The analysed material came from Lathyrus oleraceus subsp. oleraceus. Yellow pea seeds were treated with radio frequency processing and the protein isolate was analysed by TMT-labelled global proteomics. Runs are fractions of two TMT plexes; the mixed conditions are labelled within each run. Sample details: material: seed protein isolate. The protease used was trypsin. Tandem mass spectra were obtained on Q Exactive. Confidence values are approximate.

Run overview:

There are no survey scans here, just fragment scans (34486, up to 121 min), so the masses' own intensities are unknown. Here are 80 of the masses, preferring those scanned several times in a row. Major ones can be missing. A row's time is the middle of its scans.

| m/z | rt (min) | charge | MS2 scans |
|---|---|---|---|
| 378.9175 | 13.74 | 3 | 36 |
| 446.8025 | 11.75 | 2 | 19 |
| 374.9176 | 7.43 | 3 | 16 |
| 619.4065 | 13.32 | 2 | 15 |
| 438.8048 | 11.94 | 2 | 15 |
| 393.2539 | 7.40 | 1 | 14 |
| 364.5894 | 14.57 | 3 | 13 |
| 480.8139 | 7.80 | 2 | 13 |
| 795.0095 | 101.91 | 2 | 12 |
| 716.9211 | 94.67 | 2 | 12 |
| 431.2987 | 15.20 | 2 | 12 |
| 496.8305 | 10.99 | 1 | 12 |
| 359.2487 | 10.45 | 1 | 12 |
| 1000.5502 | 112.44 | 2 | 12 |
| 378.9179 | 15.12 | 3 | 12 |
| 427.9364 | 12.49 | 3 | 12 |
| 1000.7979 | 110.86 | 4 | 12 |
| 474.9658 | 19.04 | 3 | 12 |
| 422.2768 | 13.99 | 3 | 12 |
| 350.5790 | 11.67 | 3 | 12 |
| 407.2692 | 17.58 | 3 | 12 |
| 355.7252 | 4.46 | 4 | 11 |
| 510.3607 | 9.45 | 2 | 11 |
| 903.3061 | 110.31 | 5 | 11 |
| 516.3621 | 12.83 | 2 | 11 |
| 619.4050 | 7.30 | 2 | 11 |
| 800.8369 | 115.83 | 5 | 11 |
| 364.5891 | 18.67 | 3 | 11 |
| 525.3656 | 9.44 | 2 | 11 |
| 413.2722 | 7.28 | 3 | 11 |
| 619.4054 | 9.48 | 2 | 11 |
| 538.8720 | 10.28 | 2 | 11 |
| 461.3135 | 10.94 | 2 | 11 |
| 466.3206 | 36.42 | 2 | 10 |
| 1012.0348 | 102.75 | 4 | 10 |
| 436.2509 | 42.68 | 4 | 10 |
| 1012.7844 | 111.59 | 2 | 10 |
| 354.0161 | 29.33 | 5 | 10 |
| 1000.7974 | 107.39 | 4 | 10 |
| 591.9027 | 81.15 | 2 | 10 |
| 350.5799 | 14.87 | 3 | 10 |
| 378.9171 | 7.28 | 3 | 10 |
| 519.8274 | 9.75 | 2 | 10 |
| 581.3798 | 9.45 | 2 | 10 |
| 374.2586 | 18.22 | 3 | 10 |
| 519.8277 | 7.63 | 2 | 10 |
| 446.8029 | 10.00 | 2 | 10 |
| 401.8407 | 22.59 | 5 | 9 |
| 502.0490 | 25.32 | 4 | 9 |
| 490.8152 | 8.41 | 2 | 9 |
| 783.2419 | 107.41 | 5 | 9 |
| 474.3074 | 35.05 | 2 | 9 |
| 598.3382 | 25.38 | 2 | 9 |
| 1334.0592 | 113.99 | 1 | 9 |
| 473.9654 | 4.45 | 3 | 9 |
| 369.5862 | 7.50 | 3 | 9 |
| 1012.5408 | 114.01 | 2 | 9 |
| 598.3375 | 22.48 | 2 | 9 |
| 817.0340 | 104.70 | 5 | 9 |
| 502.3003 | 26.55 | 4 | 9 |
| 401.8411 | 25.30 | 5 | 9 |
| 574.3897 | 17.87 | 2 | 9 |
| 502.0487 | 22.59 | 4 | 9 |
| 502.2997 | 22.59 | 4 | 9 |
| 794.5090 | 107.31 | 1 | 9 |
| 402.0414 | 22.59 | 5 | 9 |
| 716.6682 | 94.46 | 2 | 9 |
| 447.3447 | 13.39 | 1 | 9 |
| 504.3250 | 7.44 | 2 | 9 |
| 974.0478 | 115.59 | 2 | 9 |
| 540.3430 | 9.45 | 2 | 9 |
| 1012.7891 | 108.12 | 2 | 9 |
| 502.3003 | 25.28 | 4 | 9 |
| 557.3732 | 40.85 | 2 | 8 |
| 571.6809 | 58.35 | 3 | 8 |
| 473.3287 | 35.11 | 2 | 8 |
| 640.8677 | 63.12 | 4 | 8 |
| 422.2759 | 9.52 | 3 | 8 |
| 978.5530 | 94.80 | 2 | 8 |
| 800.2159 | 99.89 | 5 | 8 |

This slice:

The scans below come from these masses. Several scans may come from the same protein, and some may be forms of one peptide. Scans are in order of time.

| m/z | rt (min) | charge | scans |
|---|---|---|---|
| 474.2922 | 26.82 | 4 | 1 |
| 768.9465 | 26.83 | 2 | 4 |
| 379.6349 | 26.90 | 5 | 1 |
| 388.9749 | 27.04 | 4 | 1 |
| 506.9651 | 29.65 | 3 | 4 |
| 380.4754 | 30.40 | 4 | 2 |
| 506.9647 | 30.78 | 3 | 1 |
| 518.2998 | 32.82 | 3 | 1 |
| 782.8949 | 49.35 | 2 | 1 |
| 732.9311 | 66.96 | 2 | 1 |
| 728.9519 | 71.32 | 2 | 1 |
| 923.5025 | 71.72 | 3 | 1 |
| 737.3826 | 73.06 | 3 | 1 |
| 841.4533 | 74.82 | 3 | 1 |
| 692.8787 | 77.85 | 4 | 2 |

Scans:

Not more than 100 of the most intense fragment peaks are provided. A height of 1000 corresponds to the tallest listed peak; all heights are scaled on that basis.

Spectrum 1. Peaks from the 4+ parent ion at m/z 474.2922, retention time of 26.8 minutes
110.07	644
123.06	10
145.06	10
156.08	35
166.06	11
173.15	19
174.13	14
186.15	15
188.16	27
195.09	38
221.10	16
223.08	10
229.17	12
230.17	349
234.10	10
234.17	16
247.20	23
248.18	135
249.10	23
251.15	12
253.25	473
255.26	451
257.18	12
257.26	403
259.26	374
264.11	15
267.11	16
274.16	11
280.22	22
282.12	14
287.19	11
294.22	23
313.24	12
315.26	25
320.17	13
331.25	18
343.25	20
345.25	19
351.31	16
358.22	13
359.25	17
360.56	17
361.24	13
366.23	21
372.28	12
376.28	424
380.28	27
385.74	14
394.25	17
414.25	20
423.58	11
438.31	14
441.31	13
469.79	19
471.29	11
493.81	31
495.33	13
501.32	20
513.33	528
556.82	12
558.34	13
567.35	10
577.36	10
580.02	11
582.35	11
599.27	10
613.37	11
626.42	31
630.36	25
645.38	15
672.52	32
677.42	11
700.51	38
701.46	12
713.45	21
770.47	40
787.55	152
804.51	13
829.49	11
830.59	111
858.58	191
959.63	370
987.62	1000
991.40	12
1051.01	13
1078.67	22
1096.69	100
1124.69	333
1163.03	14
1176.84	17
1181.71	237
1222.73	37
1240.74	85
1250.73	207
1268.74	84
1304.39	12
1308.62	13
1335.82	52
Assigned peaks: 376.28 y1, 513.33 y2, 626.42 y3, 713.45 y4, 770.47 y5, 385.74 y5^2, 294.22 b1^2, 700.51 b2, 787.55 b3, 858.58 b4, 987.62 b5, 1124.69 b6, 1181.71 b7, 1268.74 b8, 423.58 b8^3, 359.25 y1-17, 495.33 y2-18, 582.35 b7-18^2, 1250.73 b8-18, 672.52 a2, 830.59 a4, 959.63 a5, 1096.69 a6, 1240.74 a8, 469.79 p-18^4, 145.06 internal-GS, 195.09 internal-HG, 249.10 internal-EH-18, 251.15 internal-LH, 264.11 internal-HGS-18, 267.11 internal-EH, 282.12 internal-HGS, 110.07 immonium H, 230.17 tag ion
Interpretation: [TMT6plex]-K[TMT6plex]LSAEHGSLHK[TMT6plex]
Estimated confidence: 0.99
From: Legumin A2 (LEGA2, P15838) (or a close relative)

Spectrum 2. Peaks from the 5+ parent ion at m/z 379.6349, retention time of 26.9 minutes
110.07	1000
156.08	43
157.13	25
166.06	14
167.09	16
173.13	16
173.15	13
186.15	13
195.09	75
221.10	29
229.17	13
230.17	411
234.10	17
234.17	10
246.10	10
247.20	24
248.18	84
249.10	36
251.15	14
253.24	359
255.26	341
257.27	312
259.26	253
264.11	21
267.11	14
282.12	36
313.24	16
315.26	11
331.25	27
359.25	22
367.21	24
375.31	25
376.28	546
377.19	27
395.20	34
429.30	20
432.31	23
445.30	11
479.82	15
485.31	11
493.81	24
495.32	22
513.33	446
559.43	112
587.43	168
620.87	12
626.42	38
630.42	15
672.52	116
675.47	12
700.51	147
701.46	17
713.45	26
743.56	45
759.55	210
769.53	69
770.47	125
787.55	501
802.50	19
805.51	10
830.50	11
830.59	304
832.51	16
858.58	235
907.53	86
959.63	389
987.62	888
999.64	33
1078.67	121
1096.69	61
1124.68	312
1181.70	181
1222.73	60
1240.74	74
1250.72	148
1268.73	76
Same neutral mass as scan 1, at another charge and at about the same time. The peaks in common include that scan's b6, b7, b8, y1, y2, y3, y4 and y5.
Assigned peaks: 376.28 y1, 513.33 y2, 626.42 y3, 713.45 y4, 770.47 y5, 907.53 y6, 587.43 b1, 700.51 b2, 787.55 b3, 858.58 b4, 987.62 b5, 1124.68 b6, 1181.70 b7, 1268.73 b8, 359.25 y1-17, 495.32 y2-18, 769.53 b3-18, 485.31 b5-18^2, 1250.72 b8-18, 559.43 a1, 672.52 a2, 759.55 a3, 830.59 a4, 959.63 a5, 1096.69 a6, 1240.74 a8, 167.09 internal-HG-28, 195.09 internal-HG, 249.10 internal-EH-18, 251.15 internal-LH, 264.11 internal-HGS-18, 267.11 internal-EH, 282.12 internal-HGS, 395.20 internal-HGSL, 110.07 immonium H, 230.17 tag ion
Interpretation: [TMT6plex]-K[TMT6plex]LSAEHGSLHK[TMT6plex]
Estimated confidence: 0.99
From: Legumin A2 (LEGA2, P15838) (or a close relative)

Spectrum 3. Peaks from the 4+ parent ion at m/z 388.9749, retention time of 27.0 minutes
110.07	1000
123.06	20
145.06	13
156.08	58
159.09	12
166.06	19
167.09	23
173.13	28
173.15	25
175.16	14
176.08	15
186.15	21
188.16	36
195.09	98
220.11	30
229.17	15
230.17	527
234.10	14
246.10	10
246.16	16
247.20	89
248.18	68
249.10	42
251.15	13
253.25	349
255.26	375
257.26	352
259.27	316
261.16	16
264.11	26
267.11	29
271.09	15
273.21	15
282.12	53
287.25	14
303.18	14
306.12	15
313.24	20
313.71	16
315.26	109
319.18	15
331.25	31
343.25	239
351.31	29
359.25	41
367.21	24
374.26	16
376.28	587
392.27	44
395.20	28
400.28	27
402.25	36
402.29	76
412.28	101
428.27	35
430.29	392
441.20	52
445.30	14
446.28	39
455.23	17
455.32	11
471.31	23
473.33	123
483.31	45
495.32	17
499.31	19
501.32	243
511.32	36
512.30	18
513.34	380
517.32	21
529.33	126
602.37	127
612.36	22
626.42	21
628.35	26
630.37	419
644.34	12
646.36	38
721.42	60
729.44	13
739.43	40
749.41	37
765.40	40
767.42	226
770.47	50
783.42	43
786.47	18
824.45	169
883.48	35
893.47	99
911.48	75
Assigned peaks: 376.28 y1, 529.33 y2, 729.44 y4, 786.47 y5, 343.25 b1, 430.29 b2, 501.32 b3, 630.37 b4, 767.42 b5, 824.45 b6, 911.48 b7, 359.25 y1-17, 511.32 y2-18, 512.30 y2-17, 412.28 b2-18, 483.31 b3-18, 612.36 b4-18, 749.41 b5-18, 893.47 b7-18, 315.26 a1, 402.29 a2, 473.33 a3, 602.37 a4, 739.43 a5, 883.48 a7, 145.06 internal-GS, 167.09 internal-HG-28, 195.09 internal-HG, 249.10 internal-EH-18, 264.11 internal-HGS-18, 267.11 internal-EH, 282.12 internal-HGS, 395.20 internal-HGSL, 110.07 immonium H, 230.17 tag ion
Interpretation: [TMT6plex]-LSAEHGSLH[Oxidation]K[TMT6plex]
Estimated confidence: 0.70
Next best: none of these, 0.30
From: Legumin A2 (LEGA2, P15838) (or a close relative), if the peptide is right

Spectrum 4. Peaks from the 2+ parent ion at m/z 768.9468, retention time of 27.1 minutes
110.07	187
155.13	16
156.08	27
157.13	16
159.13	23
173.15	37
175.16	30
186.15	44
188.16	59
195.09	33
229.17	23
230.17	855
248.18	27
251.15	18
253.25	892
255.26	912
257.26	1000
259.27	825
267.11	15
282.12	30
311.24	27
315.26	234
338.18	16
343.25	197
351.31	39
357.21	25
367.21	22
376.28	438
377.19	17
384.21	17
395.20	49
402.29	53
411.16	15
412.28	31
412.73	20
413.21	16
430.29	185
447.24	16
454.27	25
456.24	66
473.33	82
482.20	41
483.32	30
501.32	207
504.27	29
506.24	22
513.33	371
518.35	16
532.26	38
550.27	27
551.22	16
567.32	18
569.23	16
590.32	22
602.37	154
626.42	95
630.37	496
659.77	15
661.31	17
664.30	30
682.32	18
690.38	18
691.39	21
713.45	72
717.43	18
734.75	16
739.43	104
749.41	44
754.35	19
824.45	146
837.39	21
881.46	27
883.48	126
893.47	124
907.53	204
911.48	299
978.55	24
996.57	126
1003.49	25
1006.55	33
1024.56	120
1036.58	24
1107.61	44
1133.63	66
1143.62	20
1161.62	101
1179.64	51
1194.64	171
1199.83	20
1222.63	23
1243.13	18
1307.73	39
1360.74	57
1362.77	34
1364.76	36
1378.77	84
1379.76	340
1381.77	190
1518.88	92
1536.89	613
Compared with scan 2, the neutral mass is about 357.26 Da lighter. Shared peaks include scan 2's y1, y2, y3, y4 and y6. Moved by the same mass: that scan's b2 to 343.25 (b1 here), b3 to 430.29 (b2 here), b4 to 501.32 (b3 here), b5 to 630.37 (b4 here), b7 to 824.45 (b6 here).
Assigned peaks: 376.28 y1, 513.33 y2, 626.42 y3, 713.45 y4, 907.53 y6, 454.27 y6^2, 1036.58 y7, 1107.61 y8, 1194.64 y9, 343.25 b1, 430.29 b2, 501.32 b3, 630.37 b4, 384.21 b5^2, 824.45 b6, 412.73 b6^2, 911.48 b7, 456.24 b7^2, 1024.56 b8, 1161.62 b9, 412.28 b2-18, 483.32 b3-18, 749.41 b5-18, 893.47 b7-18, 447.24 b7-18^2, 1006.55 b8-18, 1143.62 b9-18, 315.26 a1, 402.29 a2, 473.33 a3, 602.37 a4, 883.48 a7, 996.57 a8, 1133.63 a9, 1536.89 p, 282.12 internal-HGS, 338.18 internal-SLH, 395.20 internal-HGSL, 411.16 internal-EHGS, 110.07 immonium H, 230.17 tag ion
Interpretation: [TMT6plex]-LSAEHGSLHK[TMT6plex]
Estimated confidence: 0.99
From: Legumin A2 (LEGA2, P15838) (or a close relative)

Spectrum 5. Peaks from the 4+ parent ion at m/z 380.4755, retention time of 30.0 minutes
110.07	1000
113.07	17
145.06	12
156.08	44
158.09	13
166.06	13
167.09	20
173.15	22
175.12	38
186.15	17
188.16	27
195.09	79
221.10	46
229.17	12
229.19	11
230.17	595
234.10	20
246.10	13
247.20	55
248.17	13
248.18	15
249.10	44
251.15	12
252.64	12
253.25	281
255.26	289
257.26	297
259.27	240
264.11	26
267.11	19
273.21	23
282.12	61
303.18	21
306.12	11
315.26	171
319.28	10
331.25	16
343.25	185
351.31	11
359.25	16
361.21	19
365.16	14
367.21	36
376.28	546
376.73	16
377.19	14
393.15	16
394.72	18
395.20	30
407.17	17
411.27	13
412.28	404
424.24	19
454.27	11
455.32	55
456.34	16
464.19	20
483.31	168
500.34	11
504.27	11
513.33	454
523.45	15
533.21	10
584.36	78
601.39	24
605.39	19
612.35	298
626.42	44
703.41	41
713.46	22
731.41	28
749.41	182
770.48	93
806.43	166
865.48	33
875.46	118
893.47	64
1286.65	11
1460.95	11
Relative to scan 4, the neutral mass is about 18.01 Da lighter. The peaks in common include scan 4's b1, y1, y2, y3, y4 and y6^2. Moved by the same mass: that scan's b2 to 412.28, b3 to 483.31, b4 to 612.35, b6 to 806.43, b7 to 893.47.
Assigned peaks: 376.28 y1, 513.33 y2, 626.42 y3, 713.46 y4, 770.48 y5, 454.27 y6^2, 303.18 y6^3, 343.25 b1, 412.28 b2, 483.31 b3, 612.35 b4, 749.41 b5, 806.43 b6, 893.47 b7, 359.25 y1-17, 376.73 y5-18^2, 731.41 b5-18, 394.72 b6-18^2, 875.46 b7-18, 315.26 a1, 455.32 a3, 584.36 a4, 865.48 a7, 145.06 internal-GS, 167.09 internal-HG-28, 195.09 internal-HG, 249.10 internal-EH-18, 251.15 internal-LH, 264.11 internal-HGS-18, 267.11 internal-EH, 282.12 internal-HGS, 395.20 internal-HGSL, 407.17 internal-S[Dehydrated]AEH, 110.07 immonium H, 230.17 tag ion
Interpretation: [TMT6plex]-LS[Dehydrated]AEHGSLHK[TMT6plex]
Estimated confidence: 0.90
From: Legumin A2 (LEGA2, P15838) (or a close relative)

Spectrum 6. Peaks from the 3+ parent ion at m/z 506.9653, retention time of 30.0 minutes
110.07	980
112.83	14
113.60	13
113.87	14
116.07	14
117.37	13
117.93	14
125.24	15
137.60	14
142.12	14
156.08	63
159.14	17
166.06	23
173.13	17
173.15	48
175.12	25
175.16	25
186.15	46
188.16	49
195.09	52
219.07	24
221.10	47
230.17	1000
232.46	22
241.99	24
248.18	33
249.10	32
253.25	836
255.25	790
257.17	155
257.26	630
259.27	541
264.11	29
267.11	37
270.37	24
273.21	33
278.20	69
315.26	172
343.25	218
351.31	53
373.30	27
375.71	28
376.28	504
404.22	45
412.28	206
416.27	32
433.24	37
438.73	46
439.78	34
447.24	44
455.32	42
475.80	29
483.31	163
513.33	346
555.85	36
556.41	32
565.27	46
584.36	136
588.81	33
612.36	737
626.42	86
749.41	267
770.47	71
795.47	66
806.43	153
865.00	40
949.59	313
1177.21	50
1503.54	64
The same neutral mass as scan 5, at another charge and at about the same time. The peaks in common include that scan's b3, b4, b5, b6, y1, y2, y3 and y5.
Assigned peaks: 376.28 y1, 513.33 y2, 257.17 y2^2, 626.42 y3, 770.47 y5, 343.25 b1, 412.28 b2, 483.31 b3, 612.36 b4, 749.41 b5, 806.43 b6, 447.24 b7^2, 315.26 a1, 455.32 a3, 584.36 a4, 195.09 internal-HG, 249.10 internal-EH-18, 267.11 internal-EH, 110.07 immonium H, 230.17 tag ion
Interpretation: [TMT6plex]-LS[Dehydrated]AEHGSLHK[TMT6plex]
Estimated confidence: 0.90
From: Legumin A2 (LEGA2, P15838) (or a close relative)

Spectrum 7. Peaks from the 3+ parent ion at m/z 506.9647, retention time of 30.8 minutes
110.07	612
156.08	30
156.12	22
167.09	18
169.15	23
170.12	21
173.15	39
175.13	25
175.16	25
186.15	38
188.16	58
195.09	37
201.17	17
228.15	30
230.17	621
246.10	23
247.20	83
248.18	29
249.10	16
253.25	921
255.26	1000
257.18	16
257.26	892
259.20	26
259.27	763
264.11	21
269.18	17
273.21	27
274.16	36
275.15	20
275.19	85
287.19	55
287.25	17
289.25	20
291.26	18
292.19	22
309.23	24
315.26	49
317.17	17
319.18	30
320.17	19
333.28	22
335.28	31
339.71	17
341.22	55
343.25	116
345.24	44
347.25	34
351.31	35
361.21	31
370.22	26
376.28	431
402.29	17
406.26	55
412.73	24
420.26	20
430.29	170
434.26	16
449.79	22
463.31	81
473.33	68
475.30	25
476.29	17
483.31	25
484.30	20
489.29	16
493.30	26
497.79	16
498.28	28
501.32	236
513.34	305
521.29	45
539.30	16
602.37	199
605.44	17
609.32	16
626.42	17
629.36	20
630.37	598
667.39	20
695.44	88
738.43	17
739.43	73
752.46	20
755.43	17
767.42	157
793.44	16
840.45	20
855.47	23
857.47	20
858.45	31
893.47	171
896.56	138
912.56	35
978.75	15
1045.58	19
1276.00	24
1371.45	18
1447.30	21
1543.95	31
Same neutral mass as scan 5, at another charge. A modification may sit on another residue here, which would move the fragments between the two sites. Shared peaks include scan 5's b1, b7, y1, y2 and y3.
Assigned peaks: 376.28 y1, 513.34 y2, 626.42 y3, 695.44 y4, 752.46 y5, 343.25 b1, 430.29 b2, 501.32 b3, 630.37 b4, 767.42 b5, 412.73 b6^2, 893.47 b7, 339.71 y4-17^2, 483.31 b3-18, 315.26 a1, 402.29 a2, 473.33 a3, 602.37 a4, 739.43 a5, 246.10 internal-HGS[Dehydrated]-18, 264.11 internal-HGS[Dehydrated], 320.17 internal-S[Dehydrated]LH, 110.07 immonium H, 230.17 tag ion
Interpretation: [TMT6plex]-LSAEHGS[Dehydrated]LHK[TMT6plex]
Estimated confidence: 0.90
From: Legumin A2 (LEGA2, P15838) (or a close relative)

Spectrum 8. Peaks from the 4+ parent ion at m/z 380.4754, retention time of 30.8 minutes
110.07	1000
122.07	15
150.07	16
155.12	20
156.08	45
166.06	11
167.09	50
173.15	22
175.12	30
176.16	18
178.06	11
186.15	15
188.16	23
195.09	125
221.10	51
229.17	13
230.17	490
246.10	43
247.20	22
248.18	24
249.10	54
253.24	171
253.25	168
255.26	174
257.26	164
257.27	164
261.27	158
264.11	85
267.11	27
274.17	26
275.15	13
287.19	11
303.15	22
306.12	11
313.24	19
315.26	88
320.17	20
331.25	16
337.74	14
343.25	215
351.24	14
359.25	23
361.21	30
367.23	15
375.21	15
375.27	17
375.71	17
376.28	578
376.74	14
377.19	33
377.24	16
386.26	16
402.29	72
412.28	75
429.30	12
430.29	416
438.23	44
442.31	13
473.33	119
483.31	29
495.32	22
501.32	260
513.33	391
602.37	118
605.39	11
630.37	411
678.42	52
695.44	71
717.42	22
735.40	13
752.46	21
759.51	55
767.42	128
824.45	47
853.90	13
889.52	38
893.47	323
The same neutral mass as scan 7, at another charge and at about the same time. Shared peaks include scan 7's b3, b4, b5, b7, y1, y2, y4 and y5.
Assigned peaks: 376.28 y1, 513.33 y2, 695.44 y4, 752.46 y5, 376.74 y5^2, 889.52 y6, 343.25 b1, 430.29 b2, 501.32 b3, 630.37 b4, 767.42 b5, 824.45 b6, 893.47 b7, 359.25 y1-17, 495.32 y2-18, 678.42 y4-17, 412.28 b2-18, 483.31 b3-18, 375.21 b5-18^2, 438.23 b7-18^2, 315.26 a1, 402.29 a2, 473.33 a3, 602.37 a4, 167.09 internal-HG-28, 195.09 internal-HG, 246.10 internal-HGS[Dehydrated]-18, 249.10 internal-EH-18, 264.11 internal-HGS[Dehydrated], 267.11 internal-EH, 320.17 internal-S[Dehydrated]LH, 377.19 internal-HGS[Dehydrated]L, 110.07 immonium H, 230.17 tag ion
Interpretation: [TMT6plex]-LSAEHGS[Dehydrated]LHK[TMT6plex]
Estimated confidence: 0.90
From: Legumin A2 (LEGA2, P15838) (or a close relative)

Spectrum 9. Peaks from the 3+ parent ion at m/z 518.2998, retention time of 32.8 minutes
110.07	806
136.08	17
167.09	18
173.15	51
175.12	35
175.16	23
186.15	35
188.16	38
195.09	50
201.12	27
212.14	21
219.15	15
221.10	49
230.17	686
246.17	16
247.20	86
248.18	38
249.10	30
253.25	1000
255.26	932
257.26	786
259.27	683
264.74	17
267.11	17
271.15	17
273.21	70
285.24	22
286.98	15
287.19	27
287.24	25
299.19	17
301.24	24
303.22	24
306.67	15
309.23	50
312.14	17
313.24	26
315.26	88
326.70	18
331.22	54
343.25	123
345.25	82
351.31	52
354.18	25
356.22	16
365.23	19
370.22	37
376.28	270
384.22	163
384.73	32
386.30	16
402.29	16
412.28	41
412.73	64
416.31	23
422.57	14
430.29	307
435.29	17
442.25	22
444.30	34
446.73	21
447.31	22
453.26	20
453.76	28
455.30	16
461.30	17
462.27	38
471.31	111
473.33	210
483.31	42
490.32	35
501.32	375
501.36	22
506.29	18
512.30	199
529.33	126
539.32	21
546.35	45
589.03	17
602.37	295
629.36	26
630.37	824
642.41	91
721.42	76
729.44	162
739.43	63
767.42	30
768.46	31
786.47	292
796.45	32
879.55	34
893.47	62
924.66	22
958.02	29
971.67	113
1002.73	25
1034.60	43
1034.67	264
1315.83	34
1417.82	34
Compared with scan 4, this peptide measures about 16.00 Da heavier. Shared peaks include that scan's b1, b2, b3, b4, b5^2, b6^2 and y1. Moved by the same mass, divided by the ion's charge: scan 4's y2 to 529.33, y3 to 642.41, y4 to 729.44, y6^2 to 462.27.
Assigned peaks: 376.28 y1, 529.33 y2, 642.41 y3, 729.44 y4, 365.23 y4^2, 786.47 y5, 462.27 y6^2, 343.25 b1, 430.29 b2, 501.32 b3, 630.37 b4, 767.42 b5, 384.22 b5^2, 412.73 b6^2, 356.22 y4-18^2, 768.46 y5-18, 384.73 y5-18^2, 453.26 y6-18^2, 412.28 b2-18, 483.31 b3-18, 893.47 b7-18, 315.26 a1, 402.29 a2, 473.33 a3, 602.37 a4, 739.43 a5, 354.18 internal-SLH[Oxidation], 110.07 immonium H, 230.17 tag ion
Interpretation: [TMT6plex]-LSAEHGSLH[Oxidation]K[TMT6plex]
Estimated confidence: 0.90
From: Legumin A2 (LEGA2, P15838) (or a close relative)

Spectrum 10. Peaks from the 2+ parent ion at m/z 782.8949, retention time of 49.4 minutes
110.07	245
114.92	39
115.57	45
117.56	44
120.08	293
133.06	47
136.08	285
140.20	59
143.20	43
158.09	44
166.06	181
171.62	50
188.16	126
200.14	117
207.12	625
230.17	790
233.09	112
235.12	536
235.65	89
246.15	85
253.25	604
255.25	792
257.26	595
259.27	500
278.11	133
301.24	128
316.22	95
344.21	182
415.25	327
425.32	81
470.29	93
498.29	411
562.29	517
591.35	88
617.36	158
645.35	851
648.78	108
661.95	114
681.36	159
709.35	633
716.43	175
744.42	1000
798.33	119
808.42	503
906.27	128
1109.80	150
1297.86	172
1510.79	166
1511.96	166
Assigned peaks: 133.06 y1, 246.15 y2, 344.21 b1, 415.25 b2, 562.29 b3, 709.35 b4, 808.42 b5, 498.29 b3-64, 645.35 b4-64, 744.42 b5-64, 316.22 a1, 681.36 a4, 110.07 immonium H, 120.08 immonium F, 136.08 immonium Y, 230.17 tag ion
Interpretation: [TMT6plex]-NAM[Oxidation]FVPHYNLN
Estimated confidence: 0.99
From: Legumin A2 (LEGA2, P15838) (or a close relative)

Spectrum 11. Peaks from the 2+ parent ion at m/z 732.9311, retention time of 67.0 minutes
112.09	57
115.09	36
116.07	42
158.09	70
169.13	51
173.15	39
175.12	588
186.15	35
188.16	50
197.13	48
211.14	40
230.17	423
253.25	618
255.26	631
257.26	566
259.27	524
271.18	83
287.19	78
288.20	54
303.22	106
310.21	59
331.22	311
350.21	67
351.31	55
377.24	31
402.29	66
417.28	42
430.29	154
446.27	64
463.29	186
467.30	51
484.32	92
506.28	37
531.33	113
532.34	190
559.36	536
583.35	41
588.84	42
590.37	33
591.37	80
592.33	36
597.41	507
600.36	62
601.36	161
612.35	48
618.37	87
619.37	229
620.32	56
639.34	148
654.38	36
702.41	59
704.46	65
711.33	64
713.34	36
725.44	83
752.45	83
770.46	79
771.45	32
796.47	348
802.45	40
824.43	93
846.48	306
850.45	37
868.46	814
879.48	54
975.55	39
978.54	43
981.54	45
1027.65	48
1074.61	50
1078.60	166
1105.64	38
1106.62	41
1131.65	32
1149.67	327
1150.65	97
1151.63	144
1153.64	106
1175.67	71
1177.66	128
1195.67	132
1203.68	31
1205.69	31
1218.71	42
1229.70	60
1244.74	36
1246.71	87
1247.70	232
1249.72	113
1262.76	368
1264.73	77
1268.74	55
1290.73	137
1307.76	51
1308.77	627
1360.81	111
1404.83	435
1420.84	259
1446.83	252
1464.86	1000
Assigned peaks: 175.12 y1, 288.20 y2, 484.32 y4, 597.41 y5, 331.22 b1, 430.29 b2, 531.33 b3, 618.37 b4, 868.46 b6, 981.54 b7, 1078.60 b8, 1177.66 b9, 158.09 y1-17, 271.18 y2-17, 467.30 y4-17, 600.36 b4-18, 850.45 b6-18, 303.22 a1, 402.29 a2, 590.37 a4, 1149.67 a9, 1464.86 p, 310.21 internal-LPV, 112.09 immonium R-17, 230.17 tag ion
Interpretation: [TMT6plex]-TVTSLDLPVLR with a sodium ion in place of a proton (+21.982 Da); the site is not settled
Estimated confidence: 0.90
From: Legumin A2 (LEGA2, P15838) (or a close relative)

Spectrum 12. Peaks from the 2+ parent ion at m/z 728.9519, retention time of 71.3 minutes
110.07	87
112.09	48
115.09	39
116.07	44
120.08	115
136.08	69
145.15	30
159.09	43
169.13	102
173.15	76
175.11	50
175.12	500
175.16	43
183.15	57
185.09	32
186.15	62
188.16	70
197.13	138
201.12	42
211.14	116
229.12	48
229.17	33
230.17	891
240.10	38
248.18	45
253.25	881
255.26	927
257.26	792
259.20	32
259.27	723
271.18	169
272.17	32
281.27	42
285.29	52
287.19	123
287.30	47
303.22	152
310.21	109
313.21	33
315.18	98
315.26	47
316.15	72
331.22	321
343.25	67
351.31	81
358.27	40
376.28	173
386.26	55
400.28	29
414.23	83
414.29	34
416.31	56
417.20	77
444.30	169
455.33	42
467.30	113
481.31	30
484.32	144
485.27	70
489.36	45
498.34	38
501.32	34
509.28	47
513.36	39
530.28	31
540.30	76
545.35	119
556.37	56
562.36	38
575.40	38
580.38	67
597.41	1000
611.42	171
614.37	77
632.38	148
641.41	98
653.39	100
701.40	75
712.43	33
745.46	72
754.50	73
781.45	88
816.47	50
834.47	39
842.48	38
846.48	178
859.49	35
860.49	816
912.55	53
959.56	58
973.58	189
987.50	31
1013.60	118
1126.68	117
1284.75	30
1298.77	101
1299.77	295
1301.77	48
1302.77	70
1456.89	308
Assigned peaks: none
Interpretation: unknown

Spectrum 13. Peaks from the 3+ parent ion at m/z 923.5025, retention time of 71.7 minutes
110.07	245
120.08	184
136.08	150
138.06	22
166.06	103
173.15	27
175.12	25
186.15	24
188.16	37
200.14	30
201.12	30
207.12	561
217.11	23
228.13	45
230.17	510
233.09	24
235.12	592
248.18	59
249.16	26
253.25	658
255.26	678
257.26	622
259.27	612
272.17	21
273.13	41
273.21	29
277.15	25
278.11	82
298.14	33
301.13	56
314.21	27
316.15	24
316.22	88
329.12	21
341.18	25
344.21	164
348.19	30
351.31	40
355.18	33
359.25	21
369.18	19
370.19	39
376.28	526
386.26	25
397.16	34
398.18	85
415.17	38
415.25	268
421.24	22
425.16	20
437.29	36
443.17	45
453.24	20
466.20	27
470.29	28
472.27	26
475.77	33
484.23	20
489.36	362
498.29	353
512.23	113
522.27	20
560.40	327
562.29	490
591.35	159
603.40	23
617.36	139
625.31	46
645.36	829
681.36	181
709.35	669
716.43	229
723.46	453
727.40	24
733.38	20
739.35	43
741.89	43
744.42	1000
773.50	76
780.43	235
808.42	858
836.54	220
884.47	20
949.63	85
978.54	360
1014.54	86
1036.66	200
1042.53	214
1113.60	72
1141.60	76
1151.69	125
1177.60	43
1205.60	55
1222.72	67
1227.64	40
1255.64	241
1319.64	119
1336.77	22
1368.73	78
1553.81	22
Against scan 10, the neutral mass is about 1203.71 Da heavier. Recurring here: that scan's b1, b2, b3, b4 and b5. Moved by the same mass: scan 10's y1 to 1336.77 (y10 here).
Assigned peaks: 376.28 y1, 489.36 y2, 560.40 y3, 723.46 y4, 836.54 y5, 949.63 y6, 1036.66 y7, 1151.69 y8, 1222.72 y9, 1336.77 y10, 344.21 b1, 415.25 b2, 562.29 b3, 709.35 b4, 808.42 b5, 1042.53 b7, 1205.60 b8, 1319.64 b9, 359.25 y1-17, 716.43 y11-18^2, 498.29 b3-64, 645.36 b4-64, 744.42 b5-64, 978.54 b7-64, 1141.60 b8-64, 1255.64 b9-64, 1368.73 b10-64, 1553.81 b12-64, 316.22 a1, 681.36 a4, 780.43 a5, 1014.54 a7, 1177.60 a8, 298.14 internal-N[Deamidated]SI-18, 314.21 internal-SII, 316.15 internal-N[Deamidated]SI, 348.19 internal-IYA, 398.18 internal-PHY, 415.17 internal-HYN, 512.23 internal-PHYN, 625.31 internal-PHYNL, 739.35 internal-PHYNLN, 110.07 immonium H, 120.08 immonium F, 136.08 immonium Y, 230.17 tag ion
Interpretation: [TMT6plex]-NAM[Oxidation]FVPHYNLNAN[Deamidated]SIIYALK[TMT6plex]
Estimated confidence: 0.99
From: Legumin A2 (LEGA2, P15838) (or a close relative)

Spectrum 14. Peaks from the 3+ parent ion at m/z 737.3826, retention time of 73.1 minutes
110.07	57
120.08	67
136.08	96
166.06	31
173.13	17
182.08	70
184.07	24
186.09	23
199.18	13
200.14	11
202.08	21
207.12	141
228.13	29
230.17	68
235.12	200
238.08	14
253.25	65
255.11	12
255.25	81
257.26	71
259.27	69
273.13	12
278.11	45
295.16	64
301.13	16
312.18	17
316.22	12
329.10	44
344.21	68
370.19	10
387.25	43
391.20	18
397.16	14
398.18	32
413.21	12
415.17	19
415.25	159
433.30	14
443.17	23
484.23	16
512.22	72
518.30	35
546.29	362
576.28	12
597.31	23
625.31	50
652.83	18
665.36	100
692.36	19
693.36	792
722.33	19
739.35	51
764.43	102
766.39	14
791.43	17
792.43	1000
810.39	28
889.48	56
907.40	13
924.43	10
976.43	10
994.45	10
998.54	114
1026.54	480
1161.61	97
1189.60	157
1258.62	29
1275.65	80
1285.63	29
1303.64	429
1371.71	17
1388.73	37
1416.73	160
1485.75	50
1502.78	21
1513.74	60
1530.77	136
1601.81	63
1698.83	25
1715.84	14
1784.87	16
Assigned peaks: 182.08 y1, 295.16 y2, 344.21 b1, 415.25 b2, 546.29 b3, 693.36 b4, 792.43 b5, 889.48 b6, 1026.54 b7, 1189.60 b8, 1303.64 b9, 1416.73 b10, 1530.77 b11, 1601.81 b12, 1715.84 b13, 1285.63 b9-18, 1513.74 b11-17, 1698.83 b13-17, 1784.87 b14-18, 316.22 a1, 387.25 a2, 518.30 a3, 665.36 a4, 764.43 a5, 998.54 a7, 1161.61 a8, 1275.65 a9, 1388.73 a10, 1502.78 a11, 184.07 internal-NS-18, 186.09 internal-NA, 200.14 internal-NL-28, 202.08 internal-NS, 207.12 internal-PH-28, 228.13 internal-NL, 235.12 internal-PH, 273.13 internal-HY-28, 278.11 internal-YN, 301.13 internal-HY, 391.20 internal-YNL, 398.18 internal-PHY, 413.21 internal-NLNA, 415.17 internal-HYN, 512.22 internal-PHYN, 625.31 internal-PHYNL, 739.35 internal-PHYNLN, 110.07 immonium H, 120.08 immonium F, 136.08 immonium Y, 230.17 tag ion
Interpretation: [TMT6plex]-NAMFVPHYNLNANSIIY
Estimated confidence: 0.99
From: Legumin A2 (LEGA2, P15838) (or a close relative)

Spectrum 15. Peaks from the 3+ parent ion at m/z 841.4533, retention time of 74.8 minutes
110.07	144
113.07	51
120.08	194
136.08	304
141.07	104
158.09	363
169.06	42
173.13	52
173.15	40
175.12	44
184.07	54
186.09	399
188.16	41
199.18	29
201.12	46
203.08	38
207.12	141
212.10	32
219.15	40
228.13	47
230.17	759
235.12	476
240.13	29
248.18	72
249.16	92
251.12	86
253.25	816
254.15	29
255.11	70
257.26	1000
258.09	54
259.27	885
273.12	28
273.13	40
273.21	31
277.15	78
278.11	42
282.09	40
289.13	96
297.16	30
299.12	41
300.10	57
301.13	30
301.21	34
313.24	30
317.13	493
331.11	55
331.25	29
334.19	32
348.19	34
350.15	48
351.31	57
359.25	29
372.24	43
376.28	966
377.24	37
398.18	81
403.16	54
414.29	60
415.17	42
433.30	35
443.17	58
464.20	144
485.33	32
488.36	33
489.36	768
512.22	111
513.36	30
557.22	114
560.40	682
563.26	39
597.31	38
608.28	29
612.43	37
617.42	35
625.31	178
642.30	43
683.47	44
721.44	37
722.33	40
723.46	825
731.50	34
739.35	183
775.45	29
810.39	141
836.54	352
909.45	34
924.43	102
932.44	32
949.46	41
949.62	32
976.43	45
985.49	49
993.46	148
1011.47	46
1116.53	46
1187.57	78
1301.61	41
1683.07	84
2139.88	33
Against scan 13, this peptide measures about 246.15 Da lighter. Shared peaks include that scan's y1, y2, y3, y4, y5 and y6.
Assigned peaks: 376.28 y1, 489.36 y2, 560.40 y3, 723.46 y4, 836.54 y5, 949.62 y6, 186.09 b2, 317.13 b3, 464.20 b4, 563.26 b5, 1187.57 b10, 1301.61 b11, 359.25 y1-17, 169.06 b2-17, 299.12 b3-18, 300.10 b3-17, 642.30 b6-18, 158.09 a2, 289.13 a3, 173.13 internal-SI-28, 201.12 internal-SI, 203.08 internal-AM, 207.12 internal-PH-28, 228.13 internal-NL, 235.12 internal-PH, 249.16 internal-IY-28, 255.11 internal-ANS-18, 273.12 internal-ANS, 273.13 internal-HY-28, 277.15 internal-IY, 278.11 internal-YN, 301.13 internal-HY, 334.19 internal-VPH, 348.19 internal-IYA, 350.15 internal-AMF, 398.18 internal-PHY, 415.17 internal-HYN, 512.22 internal-PHYN, 625.31 internal-PHYNL, 739.35 internal-PHYNLN, 110.07 immonium H, 120.08 immonium F, 136.08 immonium Y, 230.17 tag ion
Interpretation: NAMFVPHYNLNANSIIYALK[TMT6plex]
Estimated confidence: 0.99
From: Legumin A2 (LEGA2, P15838) (or a close relative)

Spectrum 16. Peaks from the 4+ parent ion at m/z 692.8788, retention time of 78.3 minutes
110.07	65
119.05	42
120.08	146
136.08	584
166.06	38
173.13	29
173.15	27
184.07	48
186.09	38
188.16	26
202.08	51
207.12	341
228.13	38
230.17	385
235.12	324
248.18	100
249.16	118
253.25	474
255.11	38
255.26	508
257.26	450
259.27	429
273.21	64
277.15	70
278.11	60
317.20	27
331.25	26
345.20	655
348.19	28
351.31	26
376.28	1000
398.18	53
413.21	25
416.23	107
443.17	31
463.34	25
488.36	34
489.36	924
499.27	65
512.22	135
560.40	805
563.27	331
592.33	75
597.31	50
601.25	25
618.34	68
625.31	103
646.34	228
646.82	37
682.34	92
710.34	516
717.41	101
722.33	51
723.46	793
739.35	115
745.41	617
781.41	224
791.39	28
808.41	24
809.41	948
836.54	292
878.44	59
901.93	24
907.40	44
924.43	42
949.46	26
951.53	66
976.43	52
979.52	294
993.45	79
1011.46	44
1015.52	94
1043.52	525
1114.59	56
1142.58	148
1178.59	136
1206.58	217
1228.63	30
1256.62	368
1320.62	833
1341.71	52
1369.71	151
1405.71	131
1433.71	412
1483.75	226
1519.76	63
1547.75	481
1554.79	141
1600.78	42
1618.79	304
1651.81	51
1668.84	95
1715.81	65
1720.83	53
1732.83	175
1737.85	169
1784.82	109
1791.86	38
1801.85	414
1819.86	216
Same neutral mass as scan 13, in a different charge state, but 7 min later. A modification may sit on another residue here, which would move the fragments between the two sites. Recurring here: that scan's y1, y2, y3, y4 and y5.
Assigned peaks: 376.28 y1, 489.36 y2, 560.40 y3, 723.46 y4, 836.54 y5, 345.20 b1, 416.23 b2, 563.27 b3, 710.34 b4, 809.41 b5, 1043.52 b7, 1206.58 b8, 1320.62 b9, 1433.71 b10, 1547.75 b11, 1618.79 b12, 1732.83 b13, 1819.86 b14, 499.27 b3-64, 646.34 b4-64, 745.41 b5-64, 791.39 b5-18, 979.52 b7-64, 1142.58 b8-64, 1256.62 b9-64, 1369.71 b10-64, 1483.75 b11-64, 1554.79 b12-64, 1600.78 b12-18, 1668.84 b13-64, 1715.81 b13-17, 1801.85 b14-18, 317.20 a1, 682.34 a4, 781.41 a5, 1015.52 a7, 1178.59 a8, 1405.71 a10, 1519.76 a11, 1791.86 a14, 184.07 internal-NS-18, 186.09 internal-NA, 202.08 internal-NS, 207.12 internal-PH-28, 228.13 internal-NL, 235.12 internal-PH, 249.16 internal-IY-28, 277.15 internal-IY, 278.11 internal-YN, 348.19 internal-IYA, 398.18 internal-PHY, 413.21 internal-NLNA, 512.22 internal-PHYN, 625.31 internal-PHYNL, 739.35 internal-PHYNLN, 110.07 immonium H, 120.08 immonium F, 136.08 immonium Y, 230.17 tag ion
Interpretation: [TMT6plex]-N[Deamidated]AM[Oxidation]FVPHYNLNANSIIYALK[TMT6plex]
Estimated confidence: 0.99
From: Legumin A2 (LEGA2, P15838) (or a close relative)

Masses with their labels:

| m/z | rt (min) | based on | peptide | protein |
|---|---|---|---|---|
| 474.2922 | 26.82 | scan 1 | [TMT6plex]-K[TMT6plex]LSAEHGSLHK[TMT6plex] | LEGA2 (or a close relative) |
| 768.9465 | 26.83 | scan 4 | [TMT6plex]-LSAEHGSLHK[TMT6plex] | LEGA2 (or a close relative) |
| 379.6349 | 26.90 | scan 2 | [TMT6plex]-K[TMT6plex]LSAEHGSLHK[TMT6plex] | LEGA2 (or a close relative) |
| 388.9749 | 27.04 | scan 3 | [TMT6plex]-LSAEHGSLH[Oxidation]K[TMT6plex] (uncertain) | LEGA2 (or a close relative), if the peptide is right |
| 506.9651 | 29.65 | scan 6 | [TMT6plex]-LS[Dehydrated]AEHGSLHK[TMT6plex] | LEGA2 (or a close relative) |
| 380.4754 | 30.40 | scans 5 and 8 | [TMT6plex]-LSAEHGS[Dehydrated]LHK[TMT6plex] | LEGA2 (or a close relative) |
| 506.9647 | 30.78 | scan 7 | [TMT6plex]-LSAEHGS[Dehydrated]LHK[TMT6plex] | LEGA2 (or a close relative) |
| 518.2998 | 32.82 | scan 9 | [TMT6plex]-LSAEHGSLH[Oxidation]K[TMT6plex] | LEGA2 (or a close relative) |
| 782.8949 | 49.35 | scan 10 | [TMT6plex]-NAM[Oxidation]FVPHYNLN | LEGA2 (or a close relative) |
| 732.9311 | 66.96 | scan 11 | [TMT6plex]-TVTSLDLPVLR + a sodium ion in place of a proton (+21.982 Da) (site open) | LEGA2 (or a close relative) |
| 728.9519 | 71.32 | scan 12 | unassigned | - |
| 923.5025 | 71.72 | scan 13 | [TMT6plex]-NAM[Oxidation]FVPHYNLNAN[Deamidated]SIIYALK[TMT6plex] | LEGA2 (or a close relative) |
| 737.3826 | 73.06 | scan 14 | [TMT6plex]-NAMFVPHYNLNANSIIY | LEGA2 (or a close relative) |
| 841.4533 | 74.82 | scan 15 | NAMFVPHYNLNANSIIYALK[TMT6plex] | LEGA2 (or a close relative) |
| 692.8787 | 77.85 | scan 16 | [TMT6plex]-N[Deamidated]AM[Oxidation]FVPHYNLNANSIIYALK[TMT6plex] | LEGA2 (or a close relative) |

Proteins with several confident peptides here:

- Scans 1, 2, 4, 5, 6, 7, 8, 9, 10, 11, 13, 14, 15 and 16: 6 peptides of Legumin A2 (LEGA2, P15838). These scans cover residues 368-378 and 381-411 of its 520 residues. Each could also come from a close relative. Scan 3 may belong here too.